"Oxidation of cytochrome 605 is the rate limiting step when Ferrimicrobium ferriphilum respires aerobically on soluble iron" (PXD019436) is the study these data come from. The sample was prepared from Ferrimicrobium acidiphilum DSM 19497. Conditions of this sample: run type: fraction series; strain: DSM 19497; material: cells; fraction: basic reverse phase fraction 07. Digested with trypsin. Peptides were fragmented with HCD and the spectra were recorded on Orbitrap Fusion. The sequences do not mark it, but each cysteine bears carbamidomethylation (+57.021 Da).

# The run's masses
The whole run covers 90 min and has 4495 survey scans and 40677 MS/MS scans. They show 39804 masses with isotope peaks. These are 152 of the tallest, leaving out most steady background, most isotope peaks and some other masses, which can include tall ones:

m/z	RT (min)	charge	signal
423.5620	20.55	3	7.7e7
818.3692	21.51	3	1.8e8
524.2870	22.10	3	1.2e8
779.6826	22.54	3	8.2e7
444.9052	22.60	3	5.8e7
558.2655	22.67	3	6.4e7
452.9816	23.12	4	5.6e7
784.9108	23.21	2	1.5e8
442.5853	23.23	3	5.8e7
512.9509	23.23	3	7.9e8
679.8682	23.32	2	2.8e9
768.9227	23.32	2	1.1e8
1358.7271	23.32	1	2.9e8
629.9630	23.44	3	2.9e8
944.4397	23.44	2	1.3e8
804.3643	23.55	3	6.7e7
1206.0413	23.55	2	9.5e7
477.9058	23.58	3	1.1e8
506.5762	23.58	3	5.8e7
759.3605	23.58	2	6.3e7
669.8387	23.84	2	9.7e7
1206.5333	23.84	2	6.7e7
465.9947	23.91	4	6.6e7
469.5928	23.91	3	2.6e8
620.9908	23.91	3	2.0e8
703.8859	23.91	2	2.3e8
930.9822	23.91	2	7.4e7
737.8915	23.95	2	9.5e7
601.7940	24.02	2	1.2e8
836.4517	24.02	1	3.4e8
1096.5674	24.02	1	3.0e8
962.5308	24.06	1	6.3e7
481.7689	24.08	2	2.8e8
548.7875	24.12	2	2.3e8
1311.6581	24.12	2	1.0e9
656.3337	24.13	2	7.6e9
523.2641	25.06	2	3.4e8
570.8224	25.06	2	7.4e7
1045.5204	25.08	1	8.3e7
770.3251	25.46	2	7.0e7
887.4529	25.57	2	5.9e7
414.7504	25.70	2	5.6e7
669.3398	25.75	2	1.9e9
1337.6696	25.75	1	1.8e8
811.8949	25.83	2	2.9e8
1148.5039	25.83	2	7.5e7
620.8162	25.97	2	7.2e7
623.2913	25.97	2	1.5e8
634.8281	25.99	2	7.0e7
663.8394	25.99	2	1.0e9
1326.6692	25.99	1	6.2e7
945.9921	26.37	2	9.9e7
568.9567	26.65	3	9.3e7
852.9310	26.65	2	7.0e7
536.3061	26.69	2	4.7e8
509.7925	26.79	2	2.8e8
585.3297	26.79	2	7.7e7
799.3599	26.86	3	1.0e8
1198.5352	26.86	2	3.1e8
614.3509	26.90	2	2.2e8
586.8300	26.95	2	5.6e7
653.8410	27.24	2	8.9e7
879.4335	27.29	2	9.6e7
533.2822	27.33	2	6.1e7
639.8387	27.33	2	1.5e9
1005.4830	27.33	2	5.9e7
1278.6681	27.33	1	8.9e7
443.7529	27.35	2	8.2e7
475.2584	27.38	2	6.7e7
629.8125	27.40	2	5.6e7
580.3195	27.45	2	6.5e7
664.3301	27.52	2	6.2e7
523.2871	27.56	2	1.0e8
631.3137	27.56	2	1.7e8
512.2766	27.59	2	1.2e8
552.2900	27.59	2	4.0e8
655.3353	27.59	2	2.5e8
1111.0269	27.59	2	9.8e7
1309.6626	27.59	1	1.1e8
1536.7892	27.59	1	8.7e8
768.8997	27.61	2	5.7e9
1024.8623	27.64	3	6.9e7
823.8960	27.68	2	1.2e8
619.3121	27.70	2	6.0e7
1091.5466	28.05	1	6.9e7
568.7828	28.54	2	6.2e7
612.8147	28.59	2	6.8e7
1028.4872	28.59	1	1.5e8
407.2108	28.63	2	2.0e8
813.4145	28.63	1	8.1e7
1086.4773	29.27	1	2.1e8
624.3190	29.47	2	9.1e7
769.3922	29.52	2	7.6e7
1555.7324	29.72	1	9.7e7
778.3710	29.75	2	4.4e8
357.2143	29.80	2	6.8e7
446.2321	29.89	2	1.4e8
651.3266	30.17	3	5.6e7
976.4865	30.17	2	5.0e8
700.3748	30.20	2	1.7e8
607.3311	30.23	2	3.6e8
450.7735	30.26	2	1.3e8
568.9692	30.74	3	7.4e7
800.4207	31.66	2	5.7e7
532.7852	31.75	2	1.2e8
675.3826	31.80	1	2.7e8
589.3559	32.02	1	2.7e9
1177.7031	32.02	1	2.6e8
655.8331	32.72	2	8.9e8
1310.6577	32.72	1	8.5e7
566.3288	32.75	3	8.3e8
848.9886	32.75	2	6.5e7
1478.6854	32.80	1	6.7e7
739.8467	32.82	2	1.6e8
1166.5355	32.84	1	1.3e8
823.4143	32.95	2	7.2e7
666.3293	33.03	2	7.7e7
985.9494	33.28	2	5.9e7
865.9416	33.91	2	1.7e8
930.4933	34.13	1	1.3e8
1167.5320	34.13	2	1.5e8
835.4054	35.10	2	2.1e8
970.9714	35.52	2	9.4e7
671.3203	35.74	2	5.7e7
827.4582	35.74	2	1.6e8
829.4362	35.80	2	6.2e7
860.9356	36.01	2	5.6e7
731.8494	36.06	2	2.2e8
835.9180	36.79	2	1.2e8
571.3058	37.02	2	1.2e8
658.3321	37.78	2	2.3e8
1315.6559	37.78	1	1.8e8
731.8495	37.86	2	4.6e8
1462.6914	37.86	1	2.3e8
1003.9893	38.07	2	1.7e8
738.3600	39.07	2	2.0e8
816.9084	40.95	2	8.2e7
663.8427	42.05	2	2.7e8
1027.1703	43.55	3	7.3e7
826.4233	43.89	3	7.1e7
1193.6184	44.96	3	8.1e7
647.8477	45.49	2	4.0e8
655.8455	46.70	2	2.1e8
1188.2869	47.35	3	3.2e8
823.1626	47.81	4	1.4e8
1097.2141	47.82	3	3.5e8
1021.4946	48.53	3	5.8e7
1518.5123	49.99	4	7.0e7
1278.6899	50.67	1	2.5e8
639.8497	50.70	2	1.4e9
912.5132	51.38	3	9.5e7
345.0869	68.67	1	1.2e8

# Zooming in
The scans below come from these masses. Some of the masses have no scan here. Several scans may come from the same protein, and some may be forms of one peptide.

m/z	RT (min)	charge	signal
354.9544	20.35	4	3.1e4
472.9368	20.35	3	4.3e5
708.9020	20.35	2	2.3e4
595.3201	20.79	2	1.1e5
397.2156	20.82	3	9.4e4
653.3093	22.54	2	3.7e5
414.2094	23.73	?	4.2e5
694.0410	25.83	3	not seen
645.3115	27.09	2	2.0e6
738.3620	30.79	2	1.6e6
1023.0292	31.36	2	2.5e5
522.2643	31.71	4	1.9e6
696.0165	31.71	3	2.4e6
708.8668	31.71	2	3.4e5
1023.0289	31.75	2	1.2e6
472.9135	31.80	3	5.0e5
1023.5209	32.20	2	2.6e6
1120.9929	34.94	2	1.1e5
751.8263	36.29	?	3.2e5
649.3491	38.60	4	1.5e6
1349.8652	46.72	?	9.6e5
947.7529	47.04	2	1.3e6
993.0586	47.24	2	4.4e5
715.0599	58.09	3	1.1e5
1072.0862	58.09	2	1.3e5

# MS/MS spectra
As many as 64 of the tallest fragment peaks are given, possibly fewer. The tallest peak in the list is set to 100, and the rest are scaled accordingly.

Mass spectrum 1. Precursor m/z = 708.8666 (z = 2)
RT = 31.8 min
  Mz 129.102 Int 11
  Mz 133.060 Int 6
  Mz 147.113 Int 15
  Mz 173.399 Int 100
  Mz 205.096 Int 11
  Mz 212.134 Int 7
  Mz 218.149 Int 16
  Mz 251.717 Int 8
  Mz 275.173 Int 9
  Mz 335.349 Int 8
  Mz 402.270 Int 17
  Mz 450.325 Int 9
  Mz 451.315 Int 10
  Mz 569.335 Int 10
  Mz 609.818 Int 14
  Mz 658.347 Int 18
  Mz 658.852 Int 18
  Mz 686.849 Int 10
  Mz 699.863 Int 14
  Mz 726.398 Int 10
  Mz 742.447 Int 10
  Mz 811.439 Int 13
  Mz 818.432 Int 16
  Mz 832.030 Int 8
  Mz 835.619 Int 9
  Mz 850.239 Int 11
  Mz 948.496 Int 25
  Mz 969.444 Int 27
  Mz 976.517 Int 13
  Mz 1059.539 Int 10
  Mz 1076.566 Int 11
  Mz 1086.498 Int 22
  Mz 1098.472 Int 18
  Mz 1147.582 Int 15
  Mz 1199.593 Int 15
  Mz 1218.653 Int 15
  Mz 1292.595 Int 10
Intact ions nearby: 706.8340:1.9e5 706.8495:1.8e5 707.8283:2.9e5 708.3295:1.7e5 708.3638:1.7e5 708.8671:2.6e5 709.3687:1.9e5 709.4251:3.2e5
What each peak is: y(1) 147.113 | y(2) 218.149 | y(4) 402.270 | y(7) 811.439 | y(8) 948.496 | y(9) 1076.566 | y(10) 1147.582 | y(11)(2+) 609.818 | y(12)(2+) 658.347 | b(10) 1086.498 | b(11) 1199.593 | y(1)-H2O 129.102 | y(9)-NH3 1059.539 | precursor-H2O(2+) 699.863 | y(12)(2+) M+1 658.852
Candidate: TPAAQHFFDALAK
Probability correct: 99%
Next best: none in contention
From: NMT1/THI5 like protein (FEAC_16880, A0A0D8FTJ8)

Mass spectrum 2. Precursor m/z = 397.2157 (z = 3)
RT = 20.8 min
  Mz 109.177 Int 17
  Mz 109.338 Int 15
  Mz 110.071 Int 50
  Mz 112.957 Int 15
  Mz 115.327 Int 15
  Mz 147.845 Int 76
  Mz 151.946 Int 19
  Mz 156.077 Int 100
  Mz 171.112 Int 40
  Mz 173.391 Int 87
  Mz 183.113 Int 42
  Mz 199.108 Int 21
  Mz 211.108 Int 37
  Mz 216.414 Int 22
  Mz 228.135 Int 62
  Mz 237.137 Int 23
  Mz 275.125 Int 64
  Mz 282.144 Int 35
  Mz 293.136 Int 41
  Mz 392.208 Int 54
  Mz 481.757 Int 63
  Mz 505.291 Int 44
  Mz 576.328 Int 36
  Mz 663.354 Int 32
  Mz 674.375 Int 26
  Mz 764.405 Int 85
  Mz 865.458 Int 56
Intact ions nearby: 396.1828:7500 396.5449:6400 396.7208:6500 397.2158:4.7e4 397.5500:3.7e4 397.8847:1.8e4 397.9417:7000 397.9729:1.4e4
What each peak is: y(1) 156.077 | y(2) 293.136 | y(3) 392.208 | y(4) 505.291 | y(5) 576.328 | y(6) 663.354 | y(7) 764.405 | y(8) 865.458 | y(9)(2+) 481.757 | b(2) 228.135 | y(2)-H2O 275.125 | b(2)-NH3 211.108 | internal PT-CO 171.112 | internal PT 199.108 | internal VH 237.137 | immonium H 110.071
Candidate: INPTTSAIVHH
Probability correct: 99%
Next best: none in contention
From: NADH-quinone oxidoreductase subunit M (nuoM, A0A0D8FWL1)

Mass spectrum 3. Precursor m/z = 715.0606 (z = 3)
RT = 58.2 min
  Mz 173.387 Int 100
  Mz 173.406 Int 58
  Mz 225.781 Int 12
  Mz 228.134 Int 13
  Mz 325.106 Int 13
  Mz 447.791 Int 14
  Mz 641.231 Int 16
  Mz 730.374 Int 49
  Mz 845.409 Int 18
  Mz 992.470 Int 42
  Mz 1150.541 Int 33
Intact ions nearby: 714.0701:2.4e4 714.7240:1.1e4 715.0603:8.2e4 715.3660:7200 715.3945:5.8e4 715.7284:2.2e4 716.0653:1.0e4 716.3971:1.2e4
What each peak is: y(6) 730.374 | y(7) 845.409 | y(8) 992.470 | y(10) 1150.541 | b(2) 228.134
Candidate: LNELVLLVVSAFDPSLEQ[+0.9840]R
Probability correct: 80%
Next best: none in contention
From: TIGR04255 family protein (FEAC_19990, A0A0D8FTL0), if the peptide is right

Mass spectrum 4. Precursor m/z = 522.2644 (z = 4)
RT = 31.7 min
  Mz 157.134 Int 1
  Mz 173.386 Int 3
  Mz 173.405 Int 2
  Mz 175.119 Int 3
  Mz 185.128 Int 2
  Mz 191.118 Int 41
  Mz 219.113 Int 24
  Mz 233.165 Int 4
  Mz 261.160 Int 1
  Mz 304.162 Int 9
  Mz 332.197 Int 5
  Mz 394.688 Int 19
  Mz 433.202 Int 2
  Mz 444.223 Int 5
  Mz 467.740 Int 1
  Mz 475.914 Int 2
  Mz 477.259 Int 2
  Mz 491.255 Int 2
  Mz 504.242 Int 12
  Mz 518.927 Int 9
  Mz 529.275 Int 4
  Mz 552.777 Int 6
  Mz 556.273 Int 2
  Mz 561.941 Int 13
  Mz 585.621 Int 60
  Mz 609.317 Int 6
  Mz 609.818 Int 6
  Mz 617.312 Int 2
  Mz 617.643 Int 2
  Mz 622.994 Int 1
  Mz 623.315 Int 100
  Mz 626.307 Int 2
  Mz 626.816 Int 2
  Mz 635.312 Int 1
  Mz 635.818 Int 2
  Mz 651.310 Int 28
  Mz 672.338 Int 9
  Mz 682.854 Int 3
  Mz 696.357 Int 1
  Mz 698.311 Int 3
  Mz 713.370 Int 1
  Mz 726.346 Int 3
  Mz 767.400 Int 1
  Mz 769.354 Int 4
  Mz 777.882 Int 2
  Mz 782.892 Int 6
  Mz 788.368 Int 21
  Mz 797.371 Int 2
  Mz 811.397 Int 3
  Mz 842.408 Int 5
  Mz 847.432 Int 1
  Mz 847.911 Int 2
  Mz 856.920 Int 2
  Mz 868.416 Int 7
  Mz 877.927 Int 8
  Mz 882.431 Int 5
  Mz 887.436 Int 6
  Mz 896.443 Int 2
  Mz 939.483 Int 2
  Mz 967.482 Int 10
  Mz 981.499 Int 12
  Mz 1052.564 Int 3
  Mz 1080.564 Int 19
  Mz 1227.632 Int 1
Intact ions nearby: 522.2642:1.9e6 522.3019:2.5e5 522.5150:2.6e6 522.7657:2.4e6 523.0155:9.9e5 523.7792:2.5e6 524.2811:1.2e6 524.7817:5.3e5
What each peak is: y(1) 175.119 | y(2) 304.162 | y(3) 433.202 | y(4) 504.242 | y(5) 651.310 | y(6) 788.368 | y(6)(2+) 394.688 | y(7) 887.436 | y(7)(2+) 444.223 | y(9)(2+) 529.275 | y(11)(2+) 635.312 | y(12)(2+) 713.370 | y(12)(3+) 475.914 | y(13)(2+) 777.882 | y(13)(3+) 518.927 | y(14)(2+) 842.408 | y(14)(3+) 561.941 | y(15)(2+) 877.927 | y(15)(3+) 585.621 | y(16)(3+) 623.315 | y(16)(4+) 467.740 | y(17)(3+) 672.338 | b(2) 219.113 | b(3) 332.197 | y(11)-H2O(2+) 626.307 | a(2) 191.118 | internal LA-CO 157.134 | internal LA 185.128 | internal FL-CO 233.165 | internal FL 261.160
Candidate: AFLAEERPDAVVHFAEQ[+0.9840]R
Probability correct: 99%
Next best: none in contention
From: NAD dependent epimerase/dehydratase family protein (FEAC_10160, A0A0D8FYD1)

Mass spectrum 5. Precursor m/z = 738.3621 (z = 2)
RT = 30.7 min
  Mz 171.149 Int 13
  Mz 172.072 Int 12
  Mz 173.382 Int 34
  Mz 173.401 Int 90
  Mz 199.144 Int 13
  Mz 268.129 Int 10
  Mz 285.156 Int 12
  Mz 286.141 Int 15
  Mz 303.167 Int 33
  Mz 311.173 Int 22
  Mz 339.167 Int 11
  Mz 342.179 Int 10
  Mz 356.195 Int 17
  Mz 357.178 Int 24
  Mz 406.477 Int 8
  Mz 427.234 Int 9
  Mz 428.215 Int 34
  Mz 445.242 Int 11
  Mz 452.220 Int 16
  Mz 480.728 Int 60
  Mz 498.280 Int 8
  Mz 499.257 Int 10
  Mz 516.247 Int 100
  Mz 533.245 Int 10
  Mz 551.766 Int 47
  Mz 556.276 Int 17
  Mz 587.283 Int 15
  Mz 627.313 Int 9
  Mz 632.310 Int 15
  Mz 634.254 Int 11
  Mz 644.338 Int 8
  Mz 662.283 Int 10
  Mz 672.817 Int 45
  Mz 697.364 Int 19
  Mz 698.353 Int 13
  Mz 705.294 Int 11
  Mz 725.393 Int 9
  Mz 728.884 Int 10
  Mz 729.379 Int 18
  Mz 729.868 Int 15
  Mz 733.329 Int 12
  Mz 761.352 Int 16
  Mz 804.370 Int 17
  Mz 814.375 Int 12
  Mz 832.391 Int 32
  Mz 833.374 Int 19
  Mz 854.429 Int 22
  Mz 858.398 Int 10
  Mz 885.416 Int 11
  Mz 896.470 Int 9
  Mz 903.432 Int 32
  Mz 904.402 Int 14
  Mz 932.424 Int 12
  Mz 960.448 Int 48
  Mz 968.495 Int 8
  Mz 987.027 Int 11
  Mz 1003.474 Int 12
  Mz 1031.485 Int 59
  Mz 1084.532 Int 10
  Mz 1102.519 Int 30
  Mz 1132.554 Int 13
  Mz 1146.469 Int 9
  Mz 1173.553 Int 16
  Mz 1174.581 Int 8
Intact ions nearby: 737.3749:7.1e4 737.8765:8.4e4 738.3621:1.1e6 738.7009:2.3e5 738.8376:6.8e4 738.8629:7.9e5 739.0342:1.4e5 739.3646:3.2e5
What each peak is: y(3) 303.167 | y(5) 445.242 | y(8) 644.338 | b(2) 199.144 | b(7) 632.310 | b(8) 761.352 | b(9) 832.391 | b(10) 903.432 | b(11) 960.448 | b(12) 1031.485 | b(13) 1102.519 | b(14) 1173.553 | y(3)-H2O 285.156 | y(3)-NH3 286.141 | y(4)-H2O 356.195 | y(4)-NH3 357.178 | y(5)-NH3 428.215 | y(6)-NH3 499.257 | y(7)-NH3 556.276 | y(8)-NH3 627.313 | y(9)-NH3 698.353 | b(9)-H2O 814.375 | b(10)-H2O 885.416 | a(2) 171.149
Candidate: VVGSM[+15.9949]AAEAAGAAANGL
Probability correct: 99%
Next best: none in contention
From: NMT1/THI5 like protein (FEAC_16880, A0A0D8FTJ8)

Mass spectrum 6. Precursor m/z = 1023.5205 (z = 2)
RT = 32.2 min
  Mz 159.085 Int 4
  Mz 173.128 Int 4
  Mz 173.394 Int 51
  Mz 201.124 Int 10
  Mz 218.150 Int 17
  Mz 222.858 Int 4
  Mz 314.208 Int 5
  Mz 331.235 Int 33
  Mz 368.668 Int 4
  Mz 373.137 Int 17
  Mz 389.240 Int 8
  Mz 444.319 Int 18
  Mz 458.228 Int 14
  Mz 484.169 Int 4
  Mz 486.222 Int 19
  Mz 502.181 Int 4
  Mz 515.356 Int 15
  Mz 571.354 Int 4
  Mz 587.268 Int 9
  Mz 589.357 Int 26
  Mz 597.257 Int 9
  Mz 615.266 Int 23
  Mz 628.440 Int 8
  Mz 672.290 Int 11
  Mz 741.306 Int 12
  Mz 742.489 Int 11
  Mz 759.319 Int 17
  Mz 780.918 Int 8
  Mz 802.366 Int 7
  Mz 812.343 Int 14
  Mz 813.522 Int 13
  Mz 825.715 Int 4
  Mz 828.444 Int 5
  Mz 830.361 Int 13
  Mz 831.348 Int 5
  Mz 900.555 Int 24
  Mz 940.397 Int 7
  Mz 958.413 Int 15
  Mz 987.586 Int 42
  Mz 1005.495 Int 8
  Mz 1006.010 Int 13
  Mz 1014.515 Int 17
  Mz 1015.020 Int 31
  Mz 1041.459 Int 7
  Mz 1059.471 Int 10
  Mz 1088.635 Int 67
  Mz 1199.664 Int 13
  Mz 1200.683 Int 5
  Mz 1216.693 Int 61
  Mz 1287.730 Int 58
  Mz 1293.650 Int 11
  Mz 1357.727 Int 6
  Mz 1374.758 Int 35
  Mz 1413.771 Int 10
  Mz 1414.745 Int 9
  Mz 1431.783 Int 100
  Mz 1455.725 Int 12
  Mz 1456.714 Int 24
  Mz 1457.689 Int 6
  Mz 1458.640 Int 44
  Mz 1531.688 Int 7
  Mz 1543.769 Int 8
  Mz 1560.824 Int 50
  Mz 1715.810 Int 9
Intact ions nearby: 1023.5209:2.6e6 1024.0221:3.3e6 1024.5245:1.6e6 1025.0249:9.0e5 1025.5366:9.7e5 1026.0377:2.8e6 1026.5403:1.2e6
What each peak is: y(2) 218.150 | y(3) 331.235 | y(4) 444.319 | y(5) 515.356 | y(6) 628.440 | y(7) 742.489 | y(8) 813.522 | y(9) 900.555 | y(10) 987.586 | y(11) 1088.635 | y(12) 1216.693 | y(13) 1287.730 | y(14) 1374.758 | y(15) 1431.783 | y(16) 1560.824 | y(16)(2+) 780.918 | b(4) 373.137 | b(5) 486.222 | b(6) 615.266 | b(7) 672.290 | b(8) 759.319 | b(9) 830.361 | b(10) 958.413 | b(11) 1059.471 | b(16) 1531.688 | b(18) 1715.810 | y(2)-NH3 201.124 | y(3)-NH3 314.208 | y(12)-NH3 1199.664 | y(14)-NH3 1357.727 | y(15)-H2O 1413.771 | y(15)-NH3 1414.745 | y(17)-H2O(2+) 828.444 | b(6)-H2O 597.257 | b(8)-H2O 741.306 | b(9)-H2O 812.343 | b(10)-H2O 940.397 | b(11)-H2O 1041.459 | a(5) 458.228 | a(6) 587.268 | a(9) 802.366 | precursor-H2O(2+) 1014.515 | precursor-NH3(2+) 1015.020
Candidate: GAQ[+0.9840]DLQ[+0.9840]GSAQTSSANLAIIAK
Probability correct: 95%
Next best: none in contention
From: NMT1/THI5 like protein (FEAC_16880, A0A0D8FTJ8)

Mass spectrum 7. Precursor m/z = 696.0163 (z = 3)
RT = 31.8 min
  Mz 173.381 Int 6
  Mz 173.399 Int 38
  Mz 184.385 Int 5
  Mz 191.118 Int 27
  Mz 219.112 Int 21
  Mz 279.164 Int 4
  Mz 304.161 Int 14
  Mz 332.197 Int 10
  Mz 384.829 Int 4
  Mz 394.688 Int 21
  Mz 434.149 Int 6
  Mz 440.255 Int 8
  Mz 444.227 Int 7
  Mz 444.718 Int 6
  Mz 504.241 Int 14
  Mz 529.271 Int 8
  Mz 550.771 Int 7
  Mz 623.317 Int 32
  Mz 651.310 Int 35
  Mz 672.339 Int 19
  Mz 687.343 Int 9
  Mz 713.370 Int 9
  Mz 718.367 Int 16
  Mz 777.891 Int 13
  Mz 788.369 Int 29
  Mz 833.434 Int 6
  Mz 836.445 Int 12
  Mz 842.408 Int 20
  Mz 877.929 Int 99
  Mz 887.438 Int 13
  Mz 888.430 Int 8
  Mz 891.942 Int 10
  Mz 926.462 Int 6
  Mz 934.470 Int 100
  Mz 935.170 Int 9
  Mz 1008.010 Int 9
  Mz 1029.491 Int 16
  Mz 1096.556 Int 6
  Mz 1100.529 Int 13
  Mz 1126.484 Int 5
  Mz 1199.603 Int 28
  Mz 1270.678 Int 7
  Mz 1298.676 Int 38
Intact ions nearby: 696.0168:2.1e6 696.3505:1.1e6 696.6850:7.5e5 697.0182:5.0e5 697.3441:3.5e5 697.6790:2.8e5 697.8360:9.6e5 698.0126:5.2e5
Same neutral mass as scan 4, in a different charge state and at about the same time. Recurring here: scan 4's y(7)(2+), y(9)(2+), y(12)(2+), y(13)(2+), y(14)(2+), y(15)(2+), y(16)(3+) and y(17)(3+).
What each peak is: y(2) 304.161 | y(4) 504.241 | y(5) 651.310 | y(6) 788.369 | y(6)(2+) 394.688 | y(7) 887.438 | y(7)(2+) 444.227 | y(9)(2+) 529.271 | y(12)(2+) 713.370 | y(13)(2+) 777.891 | y(14)(2+) 842.408 | y(15)(2+) 877.929 | y(16)(2+) 934.470 | y(16)(3+) 623.317 | y(17)(2+) 1008.010 | y(17)(3+) 672.339 | b(2) 219.112 | b(3) 332.197 | b(9) 1029.491 | b(10) 1100.529 | b(10)(2+) 550.771 | b(11) 1199.603 | b(12) 1298.676 | b(13)(2+) 718.367 | b(16)(2+) 891.942 | a(2) 191.118 | a(12) 1270.678
Candidate: AFLAEERPDAVVHFAEQ[+0.9840]R
Probability correct: 99%
Next best: none in contention
From: NAD dependent epimerase/dehydratase family protein (FEAC_10160, A0A0D8FYD1)

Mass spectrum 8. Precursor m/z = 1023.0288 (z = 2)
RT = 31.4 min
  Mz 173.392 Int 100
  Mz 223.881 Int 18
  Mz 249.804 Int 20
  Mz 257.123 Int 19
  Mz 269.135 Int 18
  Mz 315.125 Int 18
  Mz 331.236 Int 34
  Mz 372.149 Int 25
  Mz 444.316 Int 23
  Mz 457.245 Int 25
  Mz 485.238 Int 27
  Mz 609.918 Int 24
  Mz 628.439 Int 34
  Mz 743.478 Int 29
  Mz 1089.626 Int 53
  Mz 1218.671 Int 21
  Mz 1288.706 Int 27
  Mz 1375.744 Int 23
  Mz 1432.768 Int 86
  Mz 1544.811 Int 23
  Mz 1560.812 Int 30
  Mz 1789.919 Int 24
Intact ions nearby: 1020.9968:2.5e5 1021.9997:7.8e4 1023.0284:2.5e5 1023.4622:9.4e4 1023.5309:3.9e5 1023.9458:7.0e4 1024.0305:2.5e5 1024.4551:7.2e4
Relative to scan 6, this peptide measures about 0.98 Da lighter. Shared peaks include that scan's y(3), y(4), y(6) and y(16). Moved by the same mass: that scan's b(4) to 372.149, b(5) to 485.238.
What each peak is: y(3) 331.236 | y(4) 444.316 | y(6) 628.439 | y(7) 743.478 | y(11) 1089.626 | y(13) 1288.706 | y(14) 1375.744 | y(15) 1432.768 | y(16) 1560.812 | b(3) 257.123 | b(4) 372.149 | b(5) 485.238
Candidate: GAQDLQGSAQTSSAN[+0.9840]LAIIAK
Probability correct: 95%
Next best: none in contention
From: NMT1/THI5 like protein (FEAC_16880, A0A0D8FTJ8)

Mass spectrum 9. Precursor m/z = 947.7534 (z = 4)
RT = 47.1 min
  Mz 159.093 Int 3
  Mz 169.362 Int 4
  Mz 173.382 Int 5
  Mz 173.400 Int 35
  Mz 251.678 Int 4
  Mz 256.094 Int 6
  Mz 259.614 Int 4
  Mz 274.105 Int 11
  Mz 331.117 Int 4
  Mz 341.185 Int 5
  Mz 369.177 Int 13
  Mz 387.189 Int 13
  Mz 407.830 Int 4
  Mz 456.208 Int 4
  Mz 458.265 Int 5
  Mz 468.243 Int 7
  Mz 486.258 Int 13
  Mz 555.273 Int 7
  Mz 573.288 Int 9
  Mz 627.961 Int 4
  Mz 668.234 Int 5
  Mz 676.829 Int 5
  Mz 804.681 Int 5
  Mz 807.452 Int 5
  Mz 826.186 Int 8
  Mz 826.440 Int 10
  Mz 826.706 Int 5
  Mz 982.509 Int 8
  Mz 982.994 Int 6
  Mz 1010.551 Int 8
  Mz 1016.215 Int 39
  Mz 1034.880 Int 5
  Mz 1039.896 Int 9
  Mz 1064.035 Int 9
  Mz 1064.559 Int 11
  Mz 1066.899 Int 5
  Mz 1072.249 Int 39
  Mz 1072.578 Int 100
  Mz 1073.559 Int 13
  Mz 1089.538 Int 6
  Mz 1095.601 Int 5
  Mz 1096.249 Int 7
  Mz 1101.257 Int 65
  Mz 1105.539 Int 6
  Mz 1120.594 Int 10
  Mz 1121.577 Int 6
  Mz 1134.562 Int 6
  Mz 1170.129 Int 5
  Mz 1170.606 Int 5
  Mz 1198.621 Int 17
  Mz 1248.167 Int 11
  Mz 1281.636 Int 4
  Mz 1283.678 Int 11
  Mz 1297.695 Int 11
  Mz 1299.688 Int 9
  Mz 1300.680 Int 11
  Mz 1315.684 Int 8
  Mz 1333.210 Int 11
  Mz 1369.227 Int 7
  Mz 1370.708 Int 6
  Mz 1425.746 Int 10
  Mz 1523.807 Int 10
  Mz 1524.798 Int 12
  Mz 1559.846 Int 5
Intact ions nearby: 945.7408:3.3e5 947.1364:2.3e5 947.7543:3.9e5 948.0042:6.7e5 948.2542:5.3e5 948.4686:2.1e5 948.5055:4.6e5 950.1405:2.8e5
What each peak is: y(12) 1315.684 | y(19)(2+) 982.509 | y(20)(2+) 1064.035 | y(21)(2+) 1120.594 | y(22)(2+) 1170.129 | y(23)(2+) 1198.621 | y(24)(2+) 1248.167 | y(25)(2+) 1297.695 | y(26)(2+) 1333.210 | y(28)(2+) 1425.746 | y(30)(2+) 1523.807 | y(30)(3+) 1016.215 | y(31)(3+) 1039.896 | y(32)(3+) 1072.249 | y(33)(3+) 1101.257 | b(3) 274.105 | b(4) 387.189 | b(5) 486.258 | b(6) 573.288 | b(3)-H2O 256.094 | b(4)-H2O 369.177 | b(5)-H2O 468.243 | b(6)-H2O 555.273 | b(12)-NH3 1105.539 | a(5) 458.265 | internal TPAA 341.185 | y(32)(3+) M+1 1072.578
Candidate: DGTLVSPAPVNAAVVGVIYGGSFAKTPAAQHFFDALAK selected as M+1
Probability correct: 90%
Next best: none in contention
From: NMT1/THI5 like protein (FEAC_16880, A0A0D8FTJ8)

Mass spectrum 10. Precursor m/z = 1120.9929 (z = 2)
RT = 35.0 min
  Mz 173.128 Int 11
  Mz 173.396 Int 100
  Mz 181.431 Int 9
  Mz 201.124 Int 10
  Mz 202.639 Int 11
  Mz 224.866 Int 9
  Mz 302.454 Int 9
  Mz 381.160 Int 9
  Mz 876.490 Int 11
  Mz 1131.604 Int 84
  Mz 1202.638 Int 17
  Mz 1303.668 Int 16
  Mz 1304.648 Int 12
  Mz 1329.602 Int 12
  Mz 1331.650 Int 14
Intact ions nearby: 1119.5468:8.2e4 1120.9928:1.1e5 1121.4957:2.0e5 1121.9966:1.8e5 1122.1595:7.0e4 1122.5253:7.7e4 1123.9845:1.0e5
What each peak is: y(8) 876.490 | y(11) 1131.604 | y(12) 1202.638 | y(13) 1303.668
Candidate: WNDEM[+15.9949]MDTAPSATSELSALR
Probability correct: 30%
Next best: WNDEMM[+15.9949]DTAPSATSELSALR (30%)
From: Uncharacterized protein (FEAC_10390, A0A0D8FVY0), if the peptide is right

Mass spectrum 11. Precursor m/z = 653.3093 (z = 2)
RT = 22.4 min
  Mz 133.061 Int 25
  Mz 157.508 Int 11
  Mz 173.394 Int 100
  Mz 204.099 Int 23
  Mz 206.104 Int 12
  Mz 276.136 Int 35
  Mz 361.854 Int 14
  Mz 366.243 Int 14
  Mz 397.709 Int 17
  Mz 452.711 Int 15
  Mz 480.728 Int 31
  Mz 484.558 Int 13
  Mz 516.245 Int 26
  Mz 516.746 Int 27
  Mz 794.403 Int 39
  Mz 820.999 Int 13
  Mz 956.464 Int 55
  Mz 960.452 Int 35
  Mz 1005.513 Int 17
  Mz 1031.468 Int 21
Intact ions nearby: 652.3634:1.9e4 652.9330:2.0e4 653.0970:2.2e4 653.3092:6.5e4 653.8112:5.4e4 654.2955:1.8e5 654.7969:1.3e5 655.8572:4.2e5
Relative to scan 5, this peptide measures about 170.11 Da lighter. Shared peaks include scan 5's b(11) and b(12). Moved by the same mass: scan 5's y(3) to 133.061 (y(1) here).
What each peak is: y(1) 133.061 | y(2) 204.099 | b(11) 960.452 | b(12) 1031.468
Candidate: VVGSM[+15.9949]AAEAAGAAAN
Probability correct: 85%
Next best: none in contention
From: NMT1/THI5 like protein (FEAC_16880, A0A0D8FTJ8)

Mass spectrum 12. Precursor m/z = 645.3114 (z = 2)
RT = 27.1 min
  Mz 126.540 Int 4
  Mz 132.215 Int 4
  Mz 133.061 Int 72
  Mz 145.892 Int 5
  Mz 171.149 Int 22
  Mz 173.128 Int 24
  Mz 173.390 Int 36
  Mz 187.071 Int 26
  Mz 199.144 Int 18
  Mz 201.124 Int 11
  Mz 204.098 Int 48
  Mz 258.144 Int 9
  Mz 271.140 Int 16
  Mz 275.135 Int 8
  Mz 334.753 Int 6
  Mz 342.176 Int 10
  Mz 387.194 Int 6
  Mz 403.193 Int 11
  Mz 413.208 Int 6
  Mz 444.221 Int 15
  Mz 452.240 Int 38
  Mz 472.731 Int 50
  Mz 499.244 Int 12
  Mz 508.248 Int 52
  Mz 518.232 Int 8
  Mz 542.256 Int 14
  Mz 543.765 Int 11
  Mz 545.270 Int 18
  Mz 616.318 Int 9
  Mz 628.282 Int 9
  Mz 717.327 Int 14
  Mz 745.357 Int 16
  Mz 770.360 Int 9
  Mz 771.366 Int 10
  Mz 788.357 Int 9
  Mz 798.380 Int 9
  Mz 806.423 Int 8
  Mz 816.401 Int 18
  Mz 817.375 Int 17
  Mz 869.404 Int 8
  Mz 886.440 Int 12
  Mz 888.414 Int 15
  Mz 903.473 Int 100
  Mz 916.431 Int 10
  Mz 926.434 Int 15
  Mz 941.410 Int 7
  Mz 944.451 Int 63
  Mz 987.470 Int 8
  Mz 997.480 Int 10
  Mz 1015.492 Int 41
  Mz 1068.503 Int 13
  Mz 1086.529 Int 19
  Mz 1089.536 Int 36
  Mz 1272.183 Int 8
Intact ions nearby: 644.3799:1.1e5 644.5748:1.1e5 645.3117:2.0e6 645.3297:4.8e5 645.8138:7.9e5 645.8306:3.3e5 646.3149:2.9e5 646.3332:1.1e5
Against scan 11, the neutral mass is about 16.00 Da lighter. Recurring here: scan 11's y(1) and y(2). Shifted by that mass: scan 11's b(11) to 944.451, b(12) to 1015.492.
What each peak is: y(1) 133.061 | y(2) 204.098 | y(3) 275.135 | y(5) 403.193 | b(2) 199.144 | b(6) 545.270 | b(7) 616.318 | b(8) 745.357 | b(9) 816.401 | b(11) 944.451 | b(12) 1015.492 | b(13) 1086.529 | y(2)-NH3 187.071 | b(9)-H2O 798.380 | b(11)-H2O 926.434 | b(12)-H2O 997.480 | b(13)-H2O 1068.503 | a(2) 171.149 | internal AAGA 271.140
Candidate: VVGSMAAEAAGAAAN
Probability correct: 99%
Next best: none in contention
From: NMT1/THI5 like protein (FEAC_16880, A0A0D8FTJ8)

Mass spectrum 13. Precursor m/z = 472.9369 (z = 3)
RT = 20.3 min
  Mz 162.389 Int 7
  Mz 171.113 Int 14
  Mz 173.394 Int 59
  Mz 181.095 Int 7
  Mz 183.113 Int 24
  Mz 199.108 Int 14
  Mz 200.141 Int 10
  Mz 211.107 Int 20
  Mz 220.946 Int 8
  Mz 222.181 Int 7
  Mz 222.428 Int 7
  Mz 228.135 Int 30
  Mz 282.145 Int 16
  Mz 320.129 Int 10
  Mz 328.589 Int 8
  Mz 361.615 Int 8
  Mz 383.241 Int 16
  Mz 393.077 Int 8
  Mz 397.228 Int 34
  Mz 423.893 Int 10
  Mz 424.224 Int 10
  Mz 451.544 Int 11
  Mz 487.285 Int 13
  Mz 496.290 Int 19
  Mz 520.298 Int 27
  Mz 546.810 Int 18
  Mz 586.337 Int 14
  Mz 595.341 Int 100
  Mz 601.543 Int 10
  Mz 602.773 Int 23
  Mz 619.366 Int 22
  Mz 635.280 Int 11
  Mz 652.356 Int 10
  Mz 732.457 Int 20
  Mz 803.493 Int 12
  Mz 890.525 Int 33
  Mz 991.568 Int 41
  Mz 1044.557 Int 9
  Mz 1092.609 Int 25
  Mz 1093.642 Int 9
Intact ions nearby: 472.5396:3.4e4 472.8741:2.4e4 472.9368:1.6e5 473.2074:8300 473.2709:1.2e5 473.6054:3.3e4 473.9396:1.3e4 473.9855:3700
Relative to scan 2, this peptide measures about 227.16 Da heavier. Recurring here: that scan's b(2). Shifted by that mass: that scan's y(1) to 383.241 (y(3) here), y(2) to 520.298 (y(4) here), y(3) to 619.366 (y(5) here), y(4) to 732.457 (y(6) here), y(5) to 803.493 (y(7) here).
What each peak is: y(3) 383.241 | y(4) 520.298 | y(5) 619.366 | y(6) 732.457 | y(7) 803.493 | y(8) 890.525 | y(9) 991.568 | y(9)(2+) 496.290 | y(10) 1092.609 | y(10)(2+) 546.810 | y(11)(2+) 595.341 | y(11)(3+) 397.228 | y(12)(2+) 652.356 | b(2) 228.135 | y(9)-H2O(2+) 487.285 | y(11)-H2O(2+) 586.337 | b(2)-NH3 211.107 | a(2) 200.141 | internal PT-CO 171.113 | internal PT 199.108
Candidate: INPTTSAIVHHVK
Probability correct: 99%
Next best: none in contention
From: NADH-quinone oxidoreductase subunit M (nuoM, A0A0D8FWL1)

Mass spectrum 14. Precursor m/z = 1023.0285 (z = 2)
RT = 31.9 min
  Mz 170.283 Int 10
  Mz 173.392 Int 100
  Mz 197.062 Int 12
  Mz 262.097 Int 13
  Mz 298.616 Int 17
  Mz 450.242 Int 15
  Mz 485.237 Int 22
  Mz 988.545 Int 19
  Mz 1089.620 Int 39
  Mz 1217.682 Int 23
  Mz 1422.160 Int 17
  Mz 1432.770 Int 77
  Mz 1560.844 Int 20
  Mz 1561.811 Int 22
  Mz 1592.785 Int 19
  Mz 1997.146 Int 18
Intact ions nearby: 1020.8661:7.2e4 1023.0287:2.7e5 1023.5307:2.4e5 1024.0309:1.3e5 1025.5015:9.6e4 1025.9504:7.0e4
What each peak is: y(11) 1089.620 | y(12) 1217.682 | y(15) 1432.770 | b(5) 485.237
Candidate: GAQDLQGSAQTSSAN[+0.9840]LAIIAK
Probability correct: 50%
Next best: none in contention
From: NMT1/THI5 like protein (FEAC_16880, A0A0D8FTJ8), if the peptide is right

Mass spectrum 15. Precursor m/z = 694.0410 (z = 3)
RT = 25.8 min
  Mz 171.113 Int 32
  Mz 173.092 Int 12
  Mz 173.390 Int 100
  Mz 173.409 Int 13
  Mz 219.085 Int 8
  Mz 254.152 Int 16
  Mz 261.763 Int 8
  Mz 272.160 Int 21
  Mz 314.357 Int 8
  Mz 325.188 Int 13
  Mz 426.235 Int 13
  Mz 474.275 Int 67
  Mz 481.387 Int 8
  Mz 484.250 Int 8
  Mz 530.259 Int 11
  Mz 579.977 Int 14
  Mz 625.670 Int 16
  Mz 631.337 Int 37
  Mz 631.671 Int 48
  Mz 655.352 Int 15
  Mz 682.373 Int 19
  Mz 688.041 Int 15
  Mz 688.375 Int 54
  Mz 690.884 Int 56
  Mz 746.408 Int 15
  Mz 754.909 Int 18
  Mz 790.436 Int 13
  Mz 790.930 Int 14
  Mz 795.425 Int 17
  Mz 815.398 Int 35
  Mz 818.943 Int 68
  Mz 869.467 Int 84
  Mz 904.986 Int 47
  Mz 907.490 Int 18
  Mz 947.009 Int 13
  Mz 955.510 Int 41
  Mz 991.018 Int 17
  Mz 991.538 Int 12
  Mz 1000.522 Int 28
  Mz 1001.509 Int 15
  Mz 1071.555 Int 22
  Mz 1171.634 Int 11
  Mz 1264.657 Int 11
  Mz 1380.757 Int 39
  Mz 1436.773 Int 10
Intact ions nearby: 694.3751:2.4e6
What each peak is: y(4) 474.275 | y(7) 815.398 | y(9) 1000.522 | y(10) 1071.555 | y(13) 1380.757 | y(13)(2+) 690.884 | y(14)(2+) 754.909 | y(15)(2+) 790.436 | y(16)(2+) 818.943 | y(17)(2+) 869.467 | y(18)(2+) 904.986 | y(19)(2+) 955.510 | y(20)(2+) 991.018 | b(2) 171.113 | b(3) 272.160 | b(16)(2+) 746.408 | y(13)-NH3(2+) 682.373 | b(3)-H2O 254.152 | b(4)-H2O 325.188 | b(5)-H2O 426.235 | precursor-H2O(3+) 688.041 | precursor-NH3(3+) 688.375 | internal AT 173.092 | y(15)(2+) M+1 790.930
Candidate: VATATGAQPIVAGKPEDPMVK
Probability correct: 99%
Next best: none in contention
From: Putative hydrolase YutF (yutF, A0A0D8FXI2)

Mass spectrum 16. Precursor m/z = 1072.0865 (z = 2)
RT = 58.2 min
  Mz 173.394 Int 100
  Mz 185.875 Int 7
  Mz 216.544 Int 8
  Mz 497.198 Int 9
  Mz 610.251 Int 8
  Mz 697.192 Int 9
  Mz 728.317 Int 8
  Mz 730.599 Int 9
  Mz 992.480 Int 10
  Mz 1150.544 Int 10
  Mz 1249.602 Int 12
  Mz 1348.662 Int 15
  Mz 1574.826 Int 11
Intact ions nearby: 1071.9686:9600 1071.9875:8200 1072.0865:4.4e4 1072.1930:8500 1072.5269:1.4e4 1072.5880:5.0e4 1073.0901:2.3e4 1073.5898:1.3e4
What each peak is: y(8) 992.480 | y(10) 1150.544 | y(11) 1249.602 | y(12) 1348.662 | y(14) 1574.826
Candidate: LNELVLLVVSAFDPSLEQ[+0.9840]R
Probability correct: 80%
Next best: none in contention
From: TIGR04255 family protein (FEAC_19990, A0A0D8FTL0), if the peptide is right

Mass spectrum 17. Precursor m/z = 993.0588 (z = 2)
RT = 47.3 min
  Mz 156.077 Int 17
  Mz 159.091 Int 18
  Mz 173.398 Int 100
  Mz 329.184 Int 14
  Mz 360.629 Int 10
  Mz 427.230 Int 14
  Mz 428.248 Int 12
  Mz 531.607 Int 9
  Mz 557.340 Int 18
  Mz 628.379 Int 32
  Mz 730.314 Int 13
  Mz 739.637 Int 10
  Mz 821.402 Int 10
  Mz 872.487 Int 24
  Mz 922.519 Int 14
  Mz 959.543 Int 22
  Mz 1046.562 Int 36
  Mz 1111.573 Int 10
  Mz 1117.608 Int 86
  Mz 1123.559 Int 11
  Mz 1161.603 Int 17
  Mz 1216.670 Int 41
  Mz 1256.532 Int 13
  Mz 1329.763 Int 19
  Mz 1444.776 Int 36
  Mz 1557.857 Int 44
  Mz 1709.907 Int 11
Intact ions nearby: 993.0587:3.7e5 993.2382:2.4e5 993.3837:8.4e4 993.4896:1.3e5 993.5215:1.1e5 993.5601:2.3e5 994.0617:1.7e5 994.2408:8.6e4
What each peak is: y(5) 557.340 | y(6) 628.379 | y(8) 872.487 | y(9) 959.543 | y(10) 1046.562 | y(11) 1117.608 | y(12) 1216.670 | y(13) 1329.763 | y(14) 1444.776 | y(15) 1557.857 | b(4) 329.184 | b(5) 428.248
Candidate: VTAGVIDLVASSMIAPTLAR
Probability correct: 99%
Next best: none in contention
From: Phosphoribosylamine--glycine ligase (purD, A0A0D8FVE0)

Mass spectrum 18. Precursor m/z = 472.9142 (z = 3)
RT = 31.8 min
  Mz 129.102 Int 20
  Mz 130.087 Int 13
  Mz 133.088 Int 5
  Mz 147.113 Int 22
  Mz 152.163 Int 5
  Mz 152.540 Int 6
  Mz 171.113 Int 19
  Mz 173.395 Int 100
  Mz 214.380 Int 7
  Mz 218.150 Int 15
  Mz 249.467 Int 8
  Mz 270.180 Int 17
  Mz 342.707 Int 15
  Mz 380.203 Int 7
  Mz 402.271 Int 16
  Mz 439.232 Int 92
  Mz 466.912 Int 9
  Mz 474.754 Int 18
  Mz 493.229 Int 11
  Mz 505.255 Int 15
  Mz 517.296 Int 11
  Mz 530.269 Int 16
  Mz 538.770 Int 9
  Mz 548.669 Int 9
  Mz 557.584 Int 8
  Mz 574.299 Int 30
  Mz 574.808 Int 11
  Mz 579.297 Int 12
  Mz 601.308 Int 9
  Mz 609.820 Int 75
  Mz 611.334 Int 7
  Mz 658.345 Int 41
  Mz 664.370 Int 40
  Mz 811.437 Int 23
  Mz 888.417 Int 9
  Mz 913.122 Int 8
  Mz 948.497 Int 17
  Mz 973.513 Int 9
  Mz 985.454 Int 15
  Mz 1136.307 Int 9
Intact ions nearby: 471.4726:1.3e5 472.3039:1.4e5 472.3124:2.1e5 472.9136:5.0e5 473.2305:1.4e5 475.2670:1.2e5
Same neutral mass as scan 1, in a different charge state and at about the same time. The peaks in common include that scan's y(1), y(2), y(4), y(7), y(8), y(11)(2+) and y(12)(2+).
What each peak is: y(1) 147.113 | y(2) 218.150 | y(4) 402.271 | y(5) 517.296 | y(6) 664.370 | y(7) 811.437 | y(8) 948.497 | y(8)(2+) 474.754 | y(10)(2+) 574.299 | y(11)(2+) 609.820 | y(12)(2+) 658.345 | y(12)(3+) 439.232 | y(1)-H2O 129.102 | y(1)-NH3 130.087 | y(9)-NH3(2+) 530.269 | y(11)-NH3(2+) 601.308 | a(2) 171.113 | precursor-H2O(3+) 466.912 | internal PAAQH 505.255
Candidate: TPAAQHFFDALAK
Probability correct: 99%
Next best: none in contention
From: NMT1/THI5 like protein (FEAC_16880, A0A0D8FTJ8)

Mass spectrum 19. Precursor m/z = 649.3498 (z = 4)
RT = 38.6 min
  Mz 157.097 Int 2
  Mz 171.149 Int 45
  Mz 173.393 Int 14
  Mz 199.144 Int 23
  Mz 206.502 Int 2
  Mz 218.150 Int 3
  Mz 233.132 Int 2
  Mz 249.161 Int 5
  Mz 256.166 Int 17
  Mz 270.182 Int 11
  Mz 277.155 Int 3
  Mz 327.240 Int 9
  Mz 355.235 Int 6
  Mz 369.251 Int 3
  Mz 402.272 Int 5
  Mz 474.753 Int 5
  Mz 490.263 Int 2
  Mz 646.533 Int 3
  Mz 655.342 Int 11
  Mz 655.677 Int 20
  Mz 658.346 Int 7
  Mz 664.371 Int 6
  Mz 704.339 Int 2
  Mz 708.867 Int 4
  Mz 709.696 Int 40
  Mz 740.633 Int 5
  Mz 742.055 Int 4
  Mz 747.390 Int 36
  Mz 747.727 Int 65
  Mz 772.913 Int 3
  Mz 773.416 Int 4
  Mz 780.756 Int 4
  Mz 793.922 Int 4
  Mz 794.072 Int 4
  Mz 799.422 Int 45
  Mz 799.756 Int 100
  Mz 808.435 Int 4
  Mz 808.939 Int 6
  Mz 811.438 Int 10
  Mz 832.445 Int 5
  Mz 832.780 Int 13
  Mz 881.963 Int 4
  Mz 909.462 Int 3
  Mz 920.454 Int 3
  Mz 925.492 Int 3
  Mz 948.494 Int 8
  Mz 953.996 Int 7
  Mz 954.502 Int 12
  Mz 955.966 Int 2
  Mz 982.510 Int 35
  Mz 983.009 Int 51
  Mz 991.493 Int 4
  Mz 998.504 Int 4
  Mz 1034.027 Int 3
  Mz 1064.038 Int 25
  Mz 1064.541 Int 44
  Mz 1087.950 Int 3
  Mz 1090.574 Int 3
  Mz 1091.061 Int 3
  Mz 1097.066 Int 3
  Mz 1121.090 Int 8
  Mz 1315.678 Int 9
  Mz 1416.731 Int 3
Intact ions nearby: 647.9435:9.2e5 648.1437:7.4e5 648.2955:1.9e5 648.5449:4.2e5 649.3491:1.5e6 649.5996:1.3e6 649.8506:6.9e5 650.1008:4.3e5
Relative to scan 18, the neutral mass is about 1177.65 Da heavier. Shared peaks include scan 18's y(2), y(4), y(6), y(7), y(8), y(8)(2+) and y(12)(2+).
What each peak is: y(2) 218.150 | y(4) 402.272 | y(6) 664.371 | y(7) 811.438 | y(8) 948.494 | y(8)(2+) 474.753 | y(12) 1315.678 | y(12)(2+) 658.346 | y(13) 1416.731 | y(13)(2+) 708.867 | y(14)(2+) 772.913 | y(15)(2+) 808.435 | y(16)(2+) 881.963 | y(17)(2+) 925.492 | y(18)(2+) 953.996 | y(19)(2+) 982.510 | y(19)(3+) 655.342 | y(20)(2+) 1064.038 | y(20)(3+) 709.696 | y(21)(3+) 747.390 | y(23)(3+) 799.422 | b(2) 199.144 | b(3) 256.166 | b(4) 355.235 | b(21)(2+) 1097.066 | a(2) 171.149 | a(4) 327.240 | internal VG 157.097 | internal IY-CO 249.161 | internal GVI 270.182 | internal IY 277.155 | internal VGVI 369.251 | y(19)(3+) M+1 655.677 | y(21)(3+) M+1 747.727 | y(14)(2+) M+1 773.416 | y(23)(3+) M+1 799.756 | y(15)(2+) M+1 808.939 | y(18)(2+) M+1 954.502 | y(19)(2+) M+1 983.009 | y(20)(2+) M+1 1064.541
Candidate: VVGVIYGGSFAKTPAAQHFFDALAK
Probability correct: 99%
Next best: none in contention
From: NMT1/THI5 like protein (FEAC_16880, A0A0D8FTJ8)

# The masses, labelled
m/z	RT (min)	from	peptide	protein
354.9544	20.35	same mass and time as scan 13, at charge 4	INPTTSAIVHHVK	nuoM
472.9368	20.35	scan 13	INPTTSAIVHHVK	nuoM
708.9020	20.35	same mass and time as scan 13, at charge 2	INPTTSAIVHHVK	nuoM
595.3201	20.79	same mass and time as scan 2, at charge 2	INPTTSAIVHH	nuoM
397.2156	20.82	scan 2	INPTTSAIVHH	nuoM
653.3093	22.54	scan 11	VVGSM[+15.9949]AAEAAGAAAN	NMT1/THI5 like protein (A0A0D8FTJ8)
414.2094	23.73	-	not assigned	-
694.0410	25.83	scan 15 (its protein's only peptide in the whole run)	VATATGAQPIVAGKPEDPMVK	yutF (rests on one peptide)
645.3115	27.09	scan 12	VVGSMAAEAAGAAAN	NMT1/THI5 like protein (A0A0D8FTJ8)
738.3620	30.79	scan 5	VVGSM[+15.9949]AAEAAGAAANGL	NMT1/THI5 like protein (A0A0D8FTJ8)
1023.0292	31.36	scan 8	GAQDLQGSAQTSSAN[+0.9840]LAIIAK	NMT1/THI5 like protein (A0A0D8FTJ8)
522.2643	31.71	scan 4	AFLAEERPDAVVHFAEQ[+0.9840]R	NAD dependent epimerase/dehydratase family protein (A0A0D8FYD1)
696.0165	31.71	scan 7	AFLAEERPDAVVHFAEQ[+0.9840]R	NAD dependent epimerase/dehydratase family protein (A0A0D8FYD1)
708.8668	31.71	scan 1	TPAAQHFFDALAK	NMT1/THI5 like protein (A0A0D8FTJ8)
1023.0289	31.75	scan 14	GAQDLQGSAQTSSAN[+0.9840]LAIIAK (only a guess)	NMT1/THI5 like protein (A0A0D8FTJ8), if the peptide is right
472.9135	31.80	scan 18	TPAAQHFFDALAK	NMT1/THI5 like protein (A0A0D8FTJ8)
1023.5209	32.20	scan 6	GAQ[+0.9840]DLQ[+0.9840]GSAQTSSANLAIIAK	NMT1/THI5 like protein (A0A0D8FTJ8)
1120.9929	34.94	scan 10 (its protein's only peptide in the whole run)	WNDEM[+15.9949]MDTAPSATSELSALR (only a guess)	Uncharacterized protein (A0A0D8FVY0), if the peptide is right (rests on one peptide)
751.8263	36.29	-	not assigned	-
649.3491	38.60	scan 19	VVGVIYGGSFAKTPAAQHFFDALAK	NMT1/THI5 like protein (A0A0D8FTJ8)
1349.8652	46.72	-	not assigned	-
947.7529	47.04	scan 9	DGTLVSPAPVNAAVVGVIYGGSFAKTPAAQHFFDALAK selected as M+1	NMT1/THI5 like protein (A0A0D8FTJ8)
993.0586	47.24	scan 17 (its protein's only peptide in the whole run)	VTAGVIDLVASSMIAPTLAR	purD (rests on one peptide)
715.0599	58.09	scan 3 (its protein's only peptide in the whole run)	LNELVLLVVSAFDPSLEQ[+0.9840]R (uncertain)	TIGR04255 family protein (A0A0D8FTL0), if the peptide is right (rests on one peptide)
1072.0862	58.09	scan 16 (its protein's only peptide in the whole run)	LNELVLLVVSAFDPSLEQ[+0.9840]R (uncertain)	TIGR04255 family protein (A0A0D8FTL0), if the peptide is right (rests on one peptide)

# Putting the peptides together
- Scans 1, 5, 6, 8, 9, 11, 12, 18 and 19: 6 peptides of NMT1/THI5 like protein (FEAC_16880, A0A0D8FTJ8). These scans cover residues 115-131 and 219-277 of its 341 residues. Scan 14 may belong here too.
- Scans 2 and 13: 2 peptides of NADH-quinone oxidoreductase subunit M (nuoM, A0A0D8FWL1). These scans cover residues 476-488 of its 511 residues.